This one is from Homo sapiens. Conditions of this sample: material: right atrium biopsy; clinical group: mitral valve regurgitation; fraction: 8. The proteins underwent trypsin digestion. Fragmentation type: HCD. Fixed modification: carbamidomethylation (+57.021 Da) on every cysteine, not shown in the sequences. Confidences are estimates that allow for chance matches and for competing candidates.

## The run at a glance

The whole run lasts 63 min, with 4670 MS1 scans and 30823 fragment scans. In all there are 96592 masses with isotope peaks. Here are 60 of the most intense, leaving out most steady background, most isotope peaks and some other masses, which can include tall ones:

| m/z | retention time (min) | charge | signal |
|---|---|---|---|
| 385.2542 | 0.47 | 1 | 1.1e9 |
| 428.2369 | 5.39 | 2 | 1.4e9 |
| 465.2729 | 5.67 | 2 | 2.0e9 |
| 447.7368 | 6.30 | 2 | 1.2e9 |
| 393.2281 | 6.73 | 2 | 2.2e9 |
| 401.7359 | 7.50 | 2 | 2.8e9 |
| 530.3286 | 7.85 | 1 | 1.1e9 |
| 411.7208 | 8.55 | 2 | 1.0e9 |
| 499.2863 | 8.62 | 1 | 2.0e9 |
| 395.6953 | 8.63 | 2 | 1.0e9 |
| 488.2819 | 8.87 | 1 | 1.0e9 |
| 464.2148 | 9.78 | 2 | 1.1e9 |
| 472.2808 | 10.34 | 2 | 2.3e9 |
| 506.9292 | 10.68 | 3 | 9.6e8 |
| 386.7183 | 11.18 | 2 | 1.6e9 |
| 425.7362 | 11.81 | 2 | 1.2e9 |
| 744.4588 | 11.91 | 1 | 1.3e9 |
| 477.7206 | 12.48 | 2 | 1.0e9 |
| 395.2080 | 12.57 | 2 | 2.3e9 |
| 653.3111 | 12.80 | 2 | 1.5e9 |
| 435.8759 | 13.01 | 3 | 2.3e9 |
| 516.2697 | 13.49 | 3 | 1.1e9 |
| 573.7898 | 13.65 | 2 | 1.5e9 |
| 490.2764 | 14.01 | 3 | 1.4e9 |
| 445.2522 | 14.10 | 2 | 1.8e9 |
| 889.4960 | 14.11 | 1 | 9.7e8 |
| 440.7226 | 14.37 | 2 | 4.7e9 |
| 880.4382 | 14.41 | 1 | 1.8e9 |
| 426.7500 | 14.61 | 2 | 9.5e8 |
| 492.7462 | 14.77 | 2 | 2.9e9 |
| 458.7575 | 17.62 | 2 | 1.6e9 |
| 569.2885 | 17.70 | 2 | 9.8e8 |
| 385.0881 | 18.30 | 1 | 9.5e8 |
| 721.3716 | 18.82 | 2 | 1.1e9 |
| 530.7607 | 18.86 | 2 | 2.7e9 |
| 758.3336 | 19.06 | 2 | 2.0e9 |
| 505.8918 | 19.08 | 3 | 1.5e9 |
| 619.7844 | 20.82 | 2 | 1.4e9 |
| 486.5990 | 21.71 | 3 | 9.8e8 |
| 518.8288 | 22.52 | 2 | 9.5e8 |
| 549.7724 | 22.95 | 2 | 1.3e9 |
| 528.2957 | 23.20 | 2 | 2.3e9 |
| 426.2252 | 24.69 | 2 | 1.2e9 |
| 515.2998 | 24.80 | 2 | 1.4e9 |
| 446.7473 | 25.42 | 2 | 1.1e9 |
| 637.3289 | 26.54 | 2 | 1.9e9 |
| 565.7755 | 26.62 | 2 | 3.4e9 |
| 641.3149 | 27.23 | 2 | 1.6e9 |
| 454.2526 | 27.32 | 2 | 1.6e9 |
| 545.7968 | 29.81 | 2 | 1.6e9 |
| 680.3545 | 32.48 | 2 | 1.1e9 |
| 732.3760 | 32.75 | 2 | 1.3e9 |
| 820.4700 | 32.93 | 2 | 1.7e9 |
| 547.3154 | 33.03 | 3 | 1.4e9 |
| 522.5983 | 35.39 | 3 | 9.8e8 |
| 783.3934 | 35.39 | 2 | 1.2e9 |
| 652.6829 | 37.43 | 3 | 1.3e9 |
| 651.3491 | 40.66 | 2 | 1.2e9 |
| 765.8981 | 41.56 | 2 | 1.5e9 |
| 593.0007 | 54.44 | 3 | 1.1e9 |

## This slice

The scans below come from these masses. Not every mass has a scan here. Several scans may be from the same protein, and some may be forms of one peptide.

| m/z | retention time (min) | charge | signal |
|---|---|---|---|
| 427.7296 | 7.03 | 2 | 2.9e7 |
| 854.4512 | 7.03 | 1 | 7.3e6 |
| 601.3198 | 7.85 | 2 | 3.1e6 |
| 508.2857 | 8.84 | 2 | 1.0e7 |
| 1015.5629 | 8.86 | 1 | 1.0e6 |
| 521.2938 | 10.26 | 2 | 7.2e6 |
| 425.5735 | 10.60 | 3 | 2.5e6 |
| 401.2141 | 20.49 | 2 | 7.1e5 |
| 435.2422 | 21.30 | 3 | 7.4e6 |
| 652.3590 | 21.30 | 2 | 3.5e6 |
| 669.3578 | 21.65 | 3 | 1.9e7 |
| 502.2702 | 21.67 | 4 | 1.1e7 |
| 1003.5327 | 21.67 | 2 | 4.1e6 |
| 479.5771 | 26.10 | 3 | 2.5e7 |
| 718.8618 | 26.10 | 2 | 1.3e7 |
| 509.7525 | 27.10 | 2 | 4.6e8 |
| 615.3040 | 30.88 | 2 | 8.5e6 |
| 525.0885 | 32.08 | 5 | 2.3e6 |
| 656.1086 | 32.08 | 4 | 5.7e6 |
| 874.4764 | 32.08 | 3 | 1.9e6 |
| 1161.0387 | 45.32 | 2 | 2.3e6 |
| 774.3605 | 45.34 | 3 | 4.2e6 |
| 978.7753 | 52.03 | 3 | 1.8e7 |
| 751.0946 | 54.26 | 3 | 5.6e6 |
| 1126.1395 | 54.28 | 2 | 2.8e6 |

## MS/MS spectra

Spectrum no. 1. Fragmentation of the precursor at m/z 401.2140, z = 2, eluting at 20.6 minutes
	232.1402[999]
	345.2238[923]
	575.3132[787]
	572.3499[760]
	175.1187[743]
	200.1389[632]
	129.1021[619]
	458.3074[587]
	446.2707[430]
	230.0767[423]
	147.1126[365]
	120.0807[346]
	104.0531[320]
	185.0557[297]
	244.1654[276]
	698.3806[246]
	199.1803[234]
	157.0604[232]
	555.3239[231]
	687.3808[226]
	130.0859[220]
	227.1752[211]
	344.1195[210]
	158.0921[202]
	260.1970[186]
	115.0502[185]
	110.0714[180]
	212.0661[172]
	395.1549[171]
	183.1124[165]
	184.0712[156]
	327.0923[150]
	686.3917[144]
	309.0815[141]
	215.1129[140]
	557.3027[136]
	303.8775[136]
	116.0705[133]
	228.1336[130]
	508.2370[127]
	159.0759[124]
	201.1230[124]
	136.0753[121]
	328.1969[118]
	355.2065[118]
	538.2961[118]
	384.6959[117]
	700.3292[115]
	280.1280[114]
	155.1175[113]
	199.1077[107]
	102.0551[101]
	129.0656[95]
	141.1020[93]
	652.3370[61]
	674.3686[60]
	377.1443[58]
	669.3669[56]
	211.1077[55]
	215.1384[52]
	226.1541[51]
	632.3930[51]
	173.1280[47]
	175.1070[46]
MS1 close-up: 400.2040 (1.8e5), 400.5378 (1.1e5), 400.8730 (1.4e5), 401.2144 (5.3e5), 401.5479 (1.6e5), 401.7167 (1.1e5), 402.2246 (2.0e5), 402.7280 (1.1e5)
Putative peptide: DNNLLGR
Match probability: 0.99
Marked peaks: 232.1402 is y2, 345.2238 is y3, 572.3499 is y5, 175.1187 is y1, 458.3074 is y4, 230.0767 is b2, 555.3239 is y5-NH3, 344.1195 is b3, 158.0921 is y1-NH3, 212.0661 is b2-H2O, 327.0923 is b3-NH3, 686.3917 is y6, 215.1129 is y2-NH3, 328.1969 is y3-NH3, 669.3669 is y6-NH3

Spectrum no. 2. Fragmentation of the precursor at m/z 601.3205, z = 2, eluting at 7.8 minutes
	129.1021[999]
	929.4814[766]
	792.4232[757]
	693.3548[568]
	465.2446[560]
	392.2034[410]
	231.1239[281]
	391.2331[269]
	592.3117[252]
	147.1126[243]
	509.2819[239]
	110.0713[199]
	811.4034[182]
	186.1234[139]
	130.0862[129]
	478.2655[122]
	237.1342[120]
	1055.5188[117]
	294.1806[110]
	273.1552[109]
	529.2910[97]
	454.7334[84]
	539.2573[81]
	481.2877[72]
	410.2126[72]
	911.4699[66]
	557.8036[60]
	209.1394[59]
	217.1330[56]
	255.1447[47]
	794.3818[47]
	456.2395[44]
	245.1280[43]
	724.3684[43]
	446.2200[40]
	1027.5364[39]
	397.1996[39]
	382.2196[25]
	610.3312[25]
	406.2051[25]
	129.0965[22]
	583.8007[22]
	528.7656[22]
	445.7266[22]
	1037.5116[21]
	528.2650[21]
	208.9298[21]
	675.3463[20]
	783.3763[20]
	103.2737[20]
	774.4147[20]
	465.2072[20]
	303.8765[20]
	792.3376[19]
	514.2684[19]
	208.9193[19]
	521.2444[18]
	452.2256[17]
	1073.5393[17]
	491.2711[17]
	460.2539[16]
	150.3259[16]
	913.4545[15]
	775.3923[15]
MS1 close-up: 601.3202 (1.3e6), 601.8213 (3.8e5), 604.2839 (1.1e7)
Putative peptide: SGKHVTNSPFK
Match probability: 0.99
Marked peaks: 129.1021 is y1-H2O, 929.4814 is y8, 792.4232 is y7, 693.3548 is y6, 465.2446 is y8 2+, 392.2034 is b4-H2O, 391.2331 is y3, 592.3117 is y5, 147.1126 is y1, 509.2819 is b5, 110.0713 is imm. H, 811.4034 is b8, 186.1234 is internal-GK, 130.0862 is y1-NH3, 478.2655 is y4, 237.1342 is internal-HV, 1055.5188 is b10, 294.1806 is y2, 273.1552 is b3, 529.2910 is y9 2+, 454.7334 is b9 2+, 481.2877 is a5, 410.2126 is b4, 911.4699 is y8-H2O, 557.8036 is y10 2+, 209.1394 is internal-HV-CO, 217.1330 is internal-PF-CO, 255.1447 is b5 2+, 794.3818 is b8-NH3, 456.2395 is y8-H2O 2+, 245.1280 is internal-PF, 724.3684 is b7, 446.2200 is b9-NH3 2+, 1027.5364 is a10, 397.1996 is b8-H2O 2+, 382.2196 is a4, 610.3312 is b6, 406.2051 is b8 2+, 528.7656 is b10 2+ isotope, 445.7266 is b9-H2O 2+, 1037.5116 is b10-H2O, 528.2650 is b10 2+, 675.3463 is y6-H2O, 774.4147 is y7-H2O, 452.2256 is internal-HVTN, 491.2711 is b5-H2O, 460.2539 is y4-H2O, 775.3923 is y7-NH3

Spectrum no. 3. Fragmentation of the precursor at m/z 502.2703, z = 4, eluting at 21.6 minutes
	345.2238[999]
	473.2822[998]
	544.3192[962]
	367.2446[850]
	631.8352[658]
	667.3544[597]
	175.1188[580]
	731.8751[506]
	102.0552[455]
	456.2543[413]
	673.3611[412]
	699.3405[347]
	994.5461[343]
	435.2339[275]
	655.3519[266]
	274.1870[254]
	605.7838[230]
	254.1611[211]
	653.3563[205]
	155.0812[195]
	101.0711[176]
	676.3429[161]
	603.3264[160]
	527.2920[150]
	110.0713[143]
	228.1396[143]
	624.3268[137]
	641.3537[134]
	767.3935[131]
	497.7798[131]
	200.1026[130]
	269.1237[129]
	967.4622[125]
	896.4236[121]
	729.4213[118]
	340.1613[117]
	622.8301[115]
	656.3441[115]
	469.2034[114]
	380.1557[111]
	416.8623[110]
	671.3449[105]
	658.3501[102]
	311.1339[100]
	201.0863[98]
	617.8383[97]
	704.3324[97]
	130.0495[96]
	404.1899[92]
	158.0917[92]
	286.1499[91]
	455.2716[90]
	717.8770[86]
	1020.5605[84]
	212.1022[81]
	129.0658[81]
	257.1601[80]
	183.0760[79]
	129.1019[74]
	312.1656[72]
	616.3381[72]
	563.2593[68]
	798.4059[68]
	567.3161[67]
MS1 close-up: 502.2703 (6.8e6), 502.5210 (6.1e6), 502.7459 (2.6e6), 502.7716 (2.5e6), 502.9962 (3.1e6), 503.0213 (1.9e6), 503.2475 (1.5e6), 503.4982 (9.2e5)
Putative peptide: RPIPCKLEPGGGAEAQAVR
Match probability: 0.99
Marked peaks: 345.2238 is y3, 473.2822 is y4, 544.3192 is y5, 367.2446 is b3, 631.8352 is b12 2+, 667.3544 is b13 2+, 175.1188 is y1, 731.8751 is b14 2+, 102.0552 is imm. E, 456.2543 is y4-NH3, 673.3611 is y6, 994.5461 is b8, 655.3519 is y6-H2O, 274.1870 is y2, 254.1611 is b2, 155.0812 is internal-PG, 101.0711 is imm. Q, 603.3264 is b11 2+, 527.2920 is y5-NH3, 624.3268 is b5, 767.3935 is b15 2+, 497.7798 is b8 2+, 200.1026 is internal-AQ, 269.1237 is internal-PGGG, 340.1613 is internal-PGGGA, 622.8301 is b12-H2O 2+, 469.2034 is internal-PGGGAE, 658.3501 is b13-H2O 2+, 201.0863 is internal-AE, 158.0917 is y1-NH3, 455.2716 is y4-H2O, 212.1022 is internal-PGG, 129.0658 is internal-GA, 257.1601 is y2-NH3, 183.0760 is internal-AE-H2O
Probable second peptide in the scan: ERGLGGEVPGSHQGPDPYR, 4+, precursor 502.75. Ions: 286.1499 is b2, 435.2339 is y3, 699.3405 is b7, 704.3324 is y6, 798.4059 is b8

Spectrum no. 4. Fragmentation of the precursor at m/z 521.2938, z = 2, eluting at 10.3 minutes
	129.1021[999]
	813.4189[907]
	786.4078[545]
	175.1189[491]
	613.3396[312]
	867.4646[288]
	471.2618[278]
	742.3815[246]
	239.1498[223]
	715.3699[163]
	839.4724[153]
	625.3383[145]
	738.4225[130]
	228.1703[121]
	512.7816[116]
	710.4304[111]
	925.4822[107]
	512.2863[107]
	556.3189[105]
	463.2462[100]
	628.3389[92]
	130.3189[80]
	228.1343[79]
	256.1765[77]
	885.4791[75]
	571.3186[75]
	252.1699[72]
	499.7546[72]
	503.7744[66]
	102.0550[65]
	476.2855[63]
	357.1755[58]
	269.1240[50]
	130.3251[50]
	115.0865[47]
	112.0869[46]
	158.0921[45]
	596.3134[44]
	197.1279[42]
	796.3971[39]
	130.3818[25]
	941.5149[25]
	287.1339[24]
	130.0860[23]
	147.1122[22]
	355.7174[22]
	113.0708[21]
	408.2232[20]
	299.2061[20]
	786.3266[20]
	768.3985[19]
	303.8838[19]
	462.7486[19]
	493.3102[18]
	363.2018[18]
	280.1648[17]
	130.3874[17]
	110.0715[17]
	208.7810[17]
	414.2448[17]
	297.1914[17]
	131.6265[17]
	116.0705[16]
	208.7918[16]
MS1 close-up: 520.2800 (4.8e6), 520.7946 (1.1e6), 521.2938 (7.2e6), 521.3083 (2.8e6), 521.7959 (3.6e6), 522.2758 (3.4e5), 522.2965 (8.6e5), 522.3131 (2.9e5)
Putative peptide: VRASGPGLER
Match probability: 0.99
Marked peaks: 786.4078 is y8, 175.1189 is y1, 867.4646 is b9, 471.2618 is b5, 239.1498 is b2-NH3, 715.3699 is y7, 839.4724 is a9, 625.3383 is b7, 738.4225 is b8, 512.7816 is precursor-NH3 2+, 710.4304 is a8, 925.4822 is y9-NH3, 512.2863 is precursor-H2O 2+, 463.2462 is y9-NH3 2+, 628.3389 is y6, 256.1765 is b2, 571.3186 is y5, 102.0550 is imm. E, 112.0869 is imm. R-NH3, 158.0921 is y1-NH3, 287.1339 is y2-NH3, 768.3985 is y8-H2O, 462.7486 is y9-H2O 2+, 414.2448 is b4

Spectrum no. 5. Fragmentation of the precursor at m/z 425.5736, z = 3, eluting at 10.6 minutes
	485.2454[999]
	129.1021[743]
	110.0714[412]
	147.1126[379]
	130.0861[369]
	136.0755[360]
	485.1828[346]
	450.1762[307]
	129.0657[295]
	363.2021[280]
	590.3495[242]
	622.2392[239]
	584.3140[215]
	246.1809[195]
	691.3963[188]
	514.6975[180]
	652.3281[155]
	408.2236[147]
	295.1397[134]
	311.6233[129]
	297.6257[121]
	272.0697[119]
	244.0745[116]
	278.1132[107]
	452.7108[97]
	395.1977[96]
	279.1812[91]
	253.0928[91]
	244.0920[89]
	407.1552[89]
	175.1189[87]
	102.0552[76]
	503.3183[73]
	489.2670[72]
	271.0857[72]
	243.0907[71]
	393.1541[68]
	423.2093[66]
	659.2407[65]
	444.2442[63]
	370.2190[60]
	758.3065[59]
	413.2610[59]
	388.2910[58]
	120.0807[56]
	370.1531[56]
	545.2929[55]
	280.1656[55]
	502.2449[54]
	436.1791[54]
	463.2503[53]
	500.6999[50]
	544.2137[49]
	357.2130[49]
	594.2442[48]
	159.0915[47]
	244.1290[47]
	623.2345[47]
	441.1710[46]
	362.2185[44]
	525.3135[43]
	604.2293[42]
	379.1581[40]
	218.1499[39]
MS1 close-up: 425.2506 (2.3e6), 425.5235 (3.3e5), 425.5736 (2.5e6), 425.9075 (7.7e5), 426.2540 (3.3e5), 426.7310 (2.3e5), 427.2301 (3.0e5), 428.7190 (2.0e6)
Putative peptide: RVGGDVTSDKLK
Match probability: 0.99
Marked peaks: 485.2454 is b5, 129.1021 is y1-H2O, 147.1126 is y1, 130.0861 is y1-NH3, 590.3495 is y5, 584.3140 is b6, 691.3963 is y6, 503.3183 is y4, 444.2442 is y8-H2O 2+, 370.2190 is b4, 388.2910 is y3, 120.0807 is b2-NH3 2+, 357.2130 is internal-DKL

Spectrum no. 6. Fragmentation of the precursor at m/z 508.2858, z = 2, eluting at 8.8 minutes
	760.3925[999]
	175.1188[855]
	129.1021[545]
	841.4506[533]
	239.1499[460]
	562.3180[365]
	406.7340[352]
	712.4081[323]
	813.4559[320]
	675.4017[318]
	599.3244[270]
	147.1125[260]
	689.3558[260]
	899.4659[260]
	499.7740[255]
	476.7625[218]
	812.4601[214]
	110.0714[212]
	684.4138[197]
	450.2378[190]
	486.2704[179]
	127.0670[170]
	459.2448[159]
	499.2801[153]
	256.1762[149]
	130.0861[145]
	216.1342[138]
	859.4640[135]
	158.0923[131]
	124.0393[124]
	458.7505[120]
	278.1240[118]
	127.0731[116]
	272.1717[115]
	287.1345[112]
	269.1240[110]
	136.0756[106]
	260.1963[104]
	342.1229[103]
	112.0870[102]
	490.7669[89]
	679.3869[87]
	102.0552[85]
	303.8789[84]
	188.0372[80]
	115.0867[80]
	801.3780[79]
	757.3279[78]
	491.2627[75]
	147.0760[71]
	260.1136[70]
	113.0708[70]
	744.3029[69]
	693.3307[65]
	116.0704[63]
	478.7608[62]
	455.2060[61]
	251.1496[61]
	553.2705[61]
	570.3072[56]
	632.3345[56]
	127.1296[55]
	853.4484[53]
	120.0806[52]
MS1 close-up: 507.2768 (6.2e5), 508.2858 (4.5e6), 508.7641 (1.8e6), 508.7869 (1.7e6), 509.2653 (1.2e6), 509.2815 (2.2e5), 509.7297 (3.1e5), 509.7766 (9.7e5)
Putative peptide: VRAGGTGLER
Match probability: 0.99
Marked peaks: 760.3925 is y8, 175.1188 is y1, 841.4506 is b9, 239.1499 is b2-NH3, 712.4081 is b8, 813.4559 is a9, 599.3244 is b7, 689.3558 is y7, 899.4659 is y9-NH3, 499.7740 is precursor-NH3 2+, 684.4138 is a8, 450.2378 is y9-NH3 2+, 499.2801 is precursor-H2O 2+, 256.1762 is b2, 158.0923 is y1-NH3, 458.7505 is y9 2+, 287.1345 is y2-NH3, 112.0870 is imm. R-NH3, 102.0552 is imm. E, 632.3345 is y6

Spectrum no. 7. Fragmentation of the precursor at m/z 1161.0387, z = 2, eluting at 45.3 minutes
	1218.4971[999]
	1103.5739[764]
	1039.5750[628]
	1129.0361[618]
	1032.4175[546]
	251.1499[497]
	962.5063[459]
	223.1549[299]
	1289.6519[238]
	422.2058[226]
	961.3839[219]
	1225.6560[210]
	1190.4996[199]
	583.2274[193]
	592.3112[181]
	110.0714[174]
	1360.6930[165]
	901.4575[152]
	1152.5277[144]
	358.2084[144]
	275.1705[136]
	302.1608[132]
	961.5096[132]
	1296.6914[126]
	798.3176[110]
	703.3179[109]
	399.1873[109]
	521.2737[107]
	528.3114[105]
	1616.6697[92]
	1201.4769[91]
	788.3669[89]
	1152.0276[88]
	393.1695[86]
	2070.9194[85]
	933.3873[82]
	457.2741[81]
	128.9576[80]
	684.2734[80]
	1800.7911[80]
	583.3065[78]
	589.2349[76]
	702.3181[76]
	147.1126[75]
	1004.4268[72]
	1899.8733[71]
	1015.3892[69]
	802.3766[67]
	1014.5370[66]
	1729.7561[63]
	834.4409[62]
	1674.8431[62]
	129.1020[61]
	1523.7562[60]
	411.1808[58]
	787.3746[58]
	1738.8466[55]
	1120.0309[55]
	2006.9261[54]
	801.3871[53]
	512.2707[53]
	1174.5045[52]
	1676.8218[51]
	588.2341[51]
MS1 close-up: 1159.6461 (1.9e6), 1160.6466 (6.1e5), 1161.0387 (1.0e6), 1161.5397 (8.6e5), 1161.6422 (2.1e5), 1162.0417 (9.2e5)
Putative peptide: HLCGDTNYAWPTAEIAVM(+15.99)GAK
Match probability: 0.99
Marked peaks: 1218.4971 is b10, 1103.5739 is y11, 1039.5750 is y11-CH4SO, 1129.0361 is precursor-CH4SO 2+, 1032.4175 is b9, 251.1499 is b2, 223.1549 is a2, 1289.6519 is y12, 422.2058 is y4, 961.3839 is b8, 1225.6560 is y12-CH4SO, 1190.4996 is a10, 583.2274 is b5, 592.3112 is y6, 110.0714 is imm. H, 1360.6930 is y13, 1152.5277 is precursor-NH3 2+, 358.2084 is y4-CH4SO, 275.1705 is y3, 1296.6914 is y13-CH4SO, 798.3176 is b7, 399.1873 is internal-PTAE, 521.2737 is y5, 528.3114 is y6-CH4SO, 1616.6697 is b14, 1201.4769 is b10-NH3, 1152.0276 is precursor-H2O 2+, 393.1695 is b3-H2O, 2070.9194 is y19, 933.3873 is a8, 457.2741 is y5-CH4SO, 684.2734 is b6, 1800.7911 is b16, 583.3065 is internal-PTAEIA, 147.1126 is y1, 1004.4268 is a9, 1899.8733 is b17, 1015.3892 is b9-NH3, 1729.7561 is b15, 834.4409 is y8, 1674.8431 is y16-CH4SO, 129.1020 is y1-H2O, 1523.7562 is y14, 411.1808 is b3, 1738.8466 is y16, 2006.9261 is y19-CH4SO, 512.2707 is internal-PTAEI

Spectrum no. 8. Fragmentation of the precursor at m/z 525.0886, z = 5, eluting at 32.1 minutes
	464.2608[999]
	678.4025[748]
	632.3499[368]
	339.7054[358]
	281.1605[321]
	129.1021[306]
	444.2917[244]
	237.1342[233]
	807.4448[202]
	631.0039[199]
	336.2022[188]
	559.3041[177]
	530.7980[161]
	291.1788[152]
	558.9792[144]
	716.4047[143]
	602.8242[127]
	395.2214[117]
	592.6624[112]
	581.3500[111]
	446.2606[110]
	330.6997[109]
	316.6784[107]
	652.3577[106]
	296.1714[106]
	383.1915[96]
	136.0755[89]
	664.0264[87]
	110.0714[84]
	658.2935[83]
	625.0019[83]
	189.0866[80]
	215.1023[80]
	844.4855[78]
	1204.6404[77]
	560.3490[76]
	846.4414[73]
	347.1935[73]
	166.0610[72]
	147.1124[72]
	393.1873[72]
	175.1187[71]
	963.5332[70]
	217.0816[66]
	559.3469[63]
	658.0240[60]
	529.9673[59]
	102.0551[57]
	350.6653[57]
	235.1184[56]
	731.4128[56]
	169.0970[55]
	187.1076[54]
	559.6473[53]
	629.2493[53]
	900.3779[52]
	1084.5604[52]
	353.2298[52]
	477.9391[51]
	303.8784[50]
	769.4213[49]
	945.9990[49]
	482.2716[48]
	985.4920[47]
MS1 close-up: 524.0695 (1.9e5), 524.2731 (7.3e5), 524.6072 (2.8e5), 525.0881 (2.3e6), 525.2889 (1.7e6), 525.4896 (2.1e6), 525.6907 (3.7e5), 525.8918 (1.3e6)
Putative peptide: VHVQPAVDTSGVKVSGPGVEPHGVLR
Match probability: 0.99
Marked peaks: 464.2608 is b4, 678.4025 is y6, 632.3499 is b6, 339.7054 is y6 2+, 281.1605 is b5 2+, 444.2917 is y4, 237.1342 is b2, 807.4448 is y7, 631.0039 is y19 3+, 336.2022 is b3, 559.3041 is y11 2+, 530.7980 is y10 2+, 291.1788 is y5 2+, 558.9792 is y17 3+, 716.4047 is y14 2+, 602.8242 is y12 2+, 395.2214 is y7-H2O 2+, 592.6624 is y18 3+, 581.3500 is y5, 316.6784 is b6 2+, 652.3577 is y13 2+, 383.1915 is internal-PAVD, 664.0264 is y20 3+, 110.0714 is imm. H, 189.0866 is internal-TS, 215.1023 is internal-VD, 1204.6404 is y12, 846.4414 is b8, 175.1187 is y1, 963.5332 is y9, 217.0816 is internal-DT, 529.9673 is y16 3+, 102.0551 is imm. E, 235.1184 is internal-PH, 731.4128 is b7, 169.0970 is internal-PA, 187.1076 is internal-VS, 477.9391 is y14 3+, 945.9990 is y19 2+, 482.2716 is y9 2+

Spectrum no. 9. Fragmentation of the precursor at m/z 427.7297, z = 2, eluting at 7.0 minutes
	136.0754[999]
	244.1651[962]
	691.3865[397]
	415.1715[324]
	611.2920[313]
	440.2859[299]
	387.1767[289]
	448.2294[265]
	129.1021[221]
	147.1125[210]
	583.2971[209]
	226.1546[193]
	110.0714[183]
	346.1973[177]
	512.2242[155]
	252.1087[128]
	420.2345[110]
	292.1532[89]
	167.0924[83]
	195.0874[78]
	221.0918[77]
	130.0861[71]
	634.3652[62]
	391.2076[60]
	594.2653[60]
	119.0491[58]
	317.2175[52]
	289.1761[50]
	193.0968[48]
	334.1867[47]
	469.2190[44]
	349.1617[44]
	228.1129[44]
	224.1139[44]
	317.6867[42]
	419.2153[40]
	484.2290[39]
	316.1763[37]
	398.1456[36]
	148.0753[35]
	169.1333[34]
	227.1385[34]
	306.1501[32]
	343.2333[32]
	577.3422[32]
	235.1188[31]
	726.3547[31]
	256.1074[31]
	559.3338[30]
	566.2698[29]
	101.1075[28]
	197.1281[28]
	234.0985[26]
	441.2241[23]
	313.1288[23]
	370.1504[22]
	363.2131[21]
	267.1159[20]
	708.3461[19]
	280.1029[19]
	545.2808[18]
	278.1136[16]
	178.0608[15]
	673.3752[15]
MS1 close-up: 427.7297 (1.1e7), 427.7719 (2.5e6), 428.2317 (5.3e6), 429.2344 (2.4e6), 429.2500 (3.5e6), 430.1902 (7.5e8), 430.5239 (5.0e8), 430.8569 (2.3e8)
Putative peptide: YGGHPVPK
Match probability: 0.99
Marked peaks: 136.0754 is imm. Y, 244.1651 is y2, 691.3865 is y7, 415.1715 is b4, 611.2920 is b6, 440.2859 is y4, 387.1767 is a4, 129.1021 is y1-H2O, 147.1125 is y1, 583.2971 is a6, 226.1546 is y2-H2O, 110.0714 is imm. H, 346.1973 is y7 2+, 512.2242 is b5, 252.1087 is internal-GGH, 167.0924 is internal-GH-CO, 195.0874 is internal-GH, 221.0918 is b2, 130.0861 is y1-NH3, 634.3652 is y6, 391.2076 is internal-GHPV, 289.1761 is y5 2+, 193.0968 is a2, 334.1867 is internal-HPV, 349.1617 is internal-GGHP, 317.6867 is y6 2+, 419.2153 is precursor-NH3 2+, 484.2290 is a5, 169.1333 is internal-PV-CO, 227.1385 is y2-NH3, 306.1501 is b6 2+, 343.2333 is y3, 577.3422 is y5, 235.1188 is internal-HP, 101.1075 is imm. K, 197.1281 is internal-PV, 708.3461 is b7, 278.1136 is b3

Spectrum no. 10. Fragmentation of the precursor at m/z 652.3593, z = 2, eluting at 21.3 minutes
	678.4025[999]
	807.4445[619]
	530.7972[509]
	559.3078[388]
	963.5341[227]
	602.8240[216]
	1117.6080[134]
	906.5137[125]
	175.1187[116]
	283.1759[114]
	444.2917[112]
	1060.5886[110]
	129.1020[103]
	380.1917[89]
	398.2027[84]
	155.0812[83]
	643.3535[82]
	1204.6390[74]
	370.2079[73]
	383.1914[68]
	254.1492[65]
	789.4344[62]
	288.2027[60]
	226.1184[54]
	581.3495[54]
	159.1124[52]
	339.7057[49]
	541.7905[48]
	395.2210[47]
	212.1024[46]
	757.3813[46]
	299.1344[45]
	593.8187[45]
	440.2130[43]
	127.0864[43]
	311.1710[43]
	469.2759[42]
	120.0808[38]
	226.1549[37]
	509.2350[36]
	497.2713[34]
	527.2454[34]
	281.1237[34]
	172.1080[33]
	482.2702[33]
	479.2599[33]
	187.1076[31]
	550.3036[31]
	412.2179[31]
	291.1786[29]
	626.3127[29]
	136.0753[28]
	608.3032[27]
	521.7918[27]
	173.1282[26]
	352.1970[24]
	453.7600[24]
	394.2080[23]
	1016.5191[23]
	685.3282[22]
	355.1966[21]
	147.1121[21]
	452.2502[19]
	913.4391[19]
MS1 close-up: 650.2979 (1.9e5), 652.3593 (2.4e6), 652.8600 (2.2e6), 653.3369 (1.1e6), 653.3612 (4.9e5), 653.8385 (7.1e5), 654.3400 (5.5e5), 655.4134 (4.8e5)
Against scan 8, this peptide measures about 1317.70 Da lighter. The peaks in common include that scan's y6 2+, y7, y9, y9 2+, y10 2+, y11 2+, y12 and y12 2+.
Putative peptide: VSGPGVEPHGVLR
Match probability: 0.99
Marked peaks: 678.4025 is y6, 807.4445 is y7, 530.7972 is y10 2+, 559.3078 is y11 2+, 963.5341 is y9, 602.8240 is y12 2+, 1117.6080 is y11, 906.5137 is y8, 175.1187 is y1, 444.2917 is y4, 1060.5886 is y10, 380.1917 is b5-H2O, 398.2027 is b5, 155.0812 is internal-GP, 643.3535 is precursor-H2O 2+, 1204.6390 is y12, 370.2079 is a5, 383.1914 is internal-PGVE, 254.1492 is internal-PGV, 789.4344 is y7-H2O, 288.2027 is y2, 226.1184 is b3-H2O, 581.3495 is y5, 159.1124 is a2, 339.7057 is y6 2+, 395.2210 is y7-H2O 2+, 212.1024 is internal-GPG, 299.1344 is internal-SGPG, 593.8187 is y12-H2O 2+, 127.0864 is internal-GP-CO, 311.1710 is internal-GPGV, 469.2759 is a6, 497.2713 is b6, 482.2702 is y9 2+, 479.2599 is b6-H2O, 187.1076 is b2, 550.3036 is y11-H2O 2+, 626.3127 is b7, 608.3032 is b7-H2O, 521.7918 is y10-H2O 2+, 453.7600 is y8 2+, 1016.5191 is b11

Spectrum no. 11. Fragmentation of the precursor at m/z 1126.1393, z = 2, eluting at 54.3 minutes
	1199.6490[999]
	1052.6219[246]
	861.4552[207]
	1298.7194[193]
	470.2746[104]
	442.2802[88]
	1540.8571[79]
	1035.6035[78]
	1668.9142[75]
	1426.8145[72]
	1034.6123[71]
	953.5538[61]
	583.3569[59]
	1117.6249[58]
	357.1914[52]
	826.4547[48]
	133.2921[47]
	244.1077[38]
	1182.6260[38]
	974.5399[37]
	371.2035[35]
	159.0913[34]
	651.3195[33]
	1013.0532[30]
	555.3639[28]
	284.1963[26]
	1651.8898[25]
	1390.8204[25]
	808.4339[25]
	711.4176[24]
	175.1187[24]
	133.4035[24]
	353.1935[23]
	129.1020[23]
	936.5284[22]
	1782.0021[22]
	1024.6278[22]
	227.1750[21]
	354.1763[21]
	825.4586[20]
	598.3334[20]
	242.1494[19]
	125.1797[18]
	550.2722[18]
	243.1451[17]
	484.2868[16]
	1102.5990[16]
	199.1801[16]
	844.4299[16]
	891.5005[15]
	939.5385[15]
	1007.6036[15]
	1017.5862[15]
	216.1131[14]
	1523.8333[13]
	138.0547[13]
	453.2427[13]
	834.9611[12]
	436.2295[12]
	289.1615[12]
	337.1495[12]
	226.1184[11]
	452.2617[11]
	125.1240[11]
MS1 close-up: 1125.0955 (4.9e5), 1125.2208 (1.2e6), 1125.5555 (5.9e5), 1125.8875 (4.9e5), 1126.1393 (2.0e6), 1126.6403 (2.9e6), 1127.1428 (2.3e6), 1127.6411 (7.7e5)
Putative peptide: LLGWIQNKVPQLPITNFNR
Match probability: 0.99
Marked peaks: 1199.6490 is y10, 1052.6219 is b9, 861.4552 is y7, 1298.7194 is y11, 470.2746 is b4, 442.2802 is a4, 1540.8571 is y13, 1035.6035 is b9-NH3, 1668.9142 is y14, 1426.8145 is y12, 1034.6123 is b9-H2O, 953.5538 is b8, 583.3569 is b5, 1117.6249 is precursor-NH3 2+, 357.1914 is internal-LGW, 826.4547 is y14-NH3 2+, 244.1077 is internal-GW, 1182.6260 is y10-NH3, 974.5399 is y8, 371.2035 is internal-QNK, 159.0913 is imm. W, 651.3195 is y5, 1013.0532 is y17 2+, 555.3639 is a5, 284.1963 is b3, 1651.8898 is y14-NH3, 1390.8204 is b12, 808.4339 is b7-NH3, 711.4176 is b6, 175.1187 is y1, 936.5284 is b8-NH3, 1782.0021 is y15, 1024.6278 is a9, 227.1750 is b2, 825.4586 is b7, 242.1494 is internal-IQ, 550.2722 is y4, 243.1451 is internal-NK, 484.2868 is internal-IQNK, 1102.5990 is y9, 199.1801 is a2, 844.4299 is y7-NH3, 891.5005 is y15 2+, 216.1131 is internal-GW-CO, 1523.8333 is y13-NH3, 834.9611 is y14 2+, 436.2295 is y3, 289.1615 is y2, 226.1184 is internal-PQ, 452.2617 is b4-H2O

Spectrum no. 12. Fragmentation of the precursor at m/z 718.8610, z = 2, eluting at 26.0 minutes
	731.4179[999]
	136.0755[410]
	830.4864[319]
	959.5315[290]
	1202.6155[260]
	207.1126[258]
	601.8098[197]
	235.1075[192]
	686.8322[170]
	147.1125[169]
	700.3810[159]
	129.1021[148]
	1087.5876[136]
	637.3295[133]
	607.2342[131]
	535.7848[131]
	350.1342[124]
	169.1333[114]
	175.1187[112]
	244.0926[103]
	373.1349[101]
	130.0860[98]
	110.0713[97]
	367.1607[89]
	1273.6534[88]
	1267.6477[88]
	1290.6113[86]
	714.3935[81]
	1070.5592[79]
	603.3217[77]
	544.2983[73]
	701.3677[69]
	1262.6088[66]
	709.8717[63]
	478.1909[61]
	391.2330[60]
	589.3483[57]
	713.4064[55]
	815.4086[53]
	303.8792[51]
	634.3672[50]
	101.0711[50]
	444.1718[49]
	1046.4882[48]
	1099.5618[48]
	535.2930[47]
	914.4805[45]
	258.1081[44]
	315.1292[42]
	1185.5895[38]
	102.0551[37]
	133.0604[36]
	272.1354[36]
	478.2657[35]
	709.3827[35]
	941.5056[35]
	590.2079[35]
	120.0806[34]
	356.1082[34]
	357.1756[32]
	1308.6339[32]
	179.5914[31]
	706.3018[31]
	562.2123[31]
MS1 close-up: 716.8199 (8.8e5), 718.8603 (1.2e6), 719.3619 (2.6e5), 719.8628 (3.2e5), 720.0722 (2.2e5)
Putative peptide: YADQEVPRSPFK
Match probability: 0.99
Marked peaks: 731.4179 is y6, 136.0755 is imm. Y, 830.4864 is y7, 959.5315 is y8, 1202.6155 is y10, 207.1126 is a2, 601.8098 is y10 2+, 235.1075 is b2, 147.1125 is y1, 129.1021 is y1-H2O, 1087.5876 is y9, 637.3295 is y11 2+, 607.2342 is b5, 535.7848 is y9-NH3 2+, 350.1342 is b3, 244.0926 is internal-DQ, 373.1349 is internal-DQE, 130.0860 is y1-NH3, 1273.6534 is y11, 1290.6113 is b11, 714.3935 is y6-NH3, 1070.5592 is y9-NH3, 544.2983 is y9 2+, 1262.6088 is a11, 478.1909 is b4, 391.2330 is y3, 713.4064 is y6-H2O, 634.3672 is y5, 101.0711 is imm. Q, 444.1718 is internal-ADQE, 1046.4882 is b9, 535.2930 is y9-H2O 2+, 258.1081 is internal-QE, 315.1292 is internal-ADQ, 1185.5895 is y10-NH3, 102.0551 is imm. E, 478.2657 is y4, 590.2079 is b5-NH3, 120.0806 is imm. F, 357.1756 is internal-QEV, 706.3018 is b6

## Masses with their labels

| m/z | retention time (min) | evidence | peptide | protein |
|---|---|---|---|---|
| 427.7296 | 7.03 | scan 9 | YGGHPVPK | FLNC |
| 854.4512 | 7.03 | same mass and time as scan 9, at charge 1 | YGGHPVPK | FLNC |
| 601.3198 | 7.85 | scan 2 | SGKHVTNSPFK | FLNC |
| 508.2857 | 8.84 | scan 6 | VRAGGTGLER | FLNC |
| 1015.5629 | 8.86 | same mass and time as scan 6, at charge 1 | VRAGGTGLER | FLNC |
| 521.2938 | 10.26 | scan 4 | VRASGPGLER | FLNC |
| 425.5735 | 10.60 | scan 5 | RVGGDVTSDKLK | LARS2 |
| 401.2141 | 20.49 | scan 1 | DNNLLGR | HSPA1A (or a close relative) |
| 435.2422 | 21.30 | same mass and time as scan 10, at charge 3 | VSGPGVEPHGVLR | FLNC |
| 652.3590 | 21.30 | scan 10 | VSGPGVEPHGVLR | FLNC |
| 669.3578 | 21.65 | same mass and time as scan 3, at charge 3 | RPIPCKLEPGGGAEAQAVR | FLNC |
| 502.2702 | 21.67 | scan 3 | RPIPCKLEPGGGAEAQAVR | FLNC |
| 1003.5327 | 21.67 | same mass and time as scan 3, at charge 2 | RPIPCKLEPGGGAEAQAVR | FLNC |
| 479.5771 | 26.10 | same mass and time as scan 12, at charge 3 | YADQEVPRSPFK | FLNC |
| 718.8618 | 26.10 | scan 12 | YADQEVPRSPFK | FLNC |
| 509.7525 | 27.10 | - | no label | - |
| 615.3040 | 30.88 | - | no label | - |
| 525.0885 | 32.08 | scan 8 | VHVQPAVDTSGVKVSGPGVEPHGVLR | FLNC |
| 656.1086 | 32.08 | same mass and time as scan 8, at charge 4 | VHVQPAVDTSGVKVSGPGVEPHGVLR | FLNC |
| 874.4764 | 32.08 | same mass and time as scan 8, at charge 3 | VHVQPAVDTSGVKVSGPGVEPHGVLR | FLNC |
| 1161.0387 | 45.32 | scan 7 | HLCGDTNYAWPTAEIAVM(+15.99)GAK | PCCB |
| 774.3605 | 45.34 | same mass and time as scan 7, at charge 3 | HLCGDTNYAWPTAEIAVM(+15.99)GAK | PCCB |
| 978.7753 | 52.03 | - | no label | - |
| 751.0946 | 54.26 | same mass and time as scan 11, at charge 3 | LLGWIQNKVPQLPITNFNR | FLNC |
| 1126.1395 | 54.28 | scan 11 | LLGWIQNKVPQLPITNFNR | FLNC |

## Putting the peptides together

- Scans 2, 3, 4, 6, 8, 9, 10, 11 and 12: 9 peptides of Filamin-C (FLNC, Q14315). These scans cover residues 165-183, 1009-1027, 1158-1167, 1230-1237, 1242-1267, 1519-1530, 2020-2030 and 2317-2326 of its 2725 residues.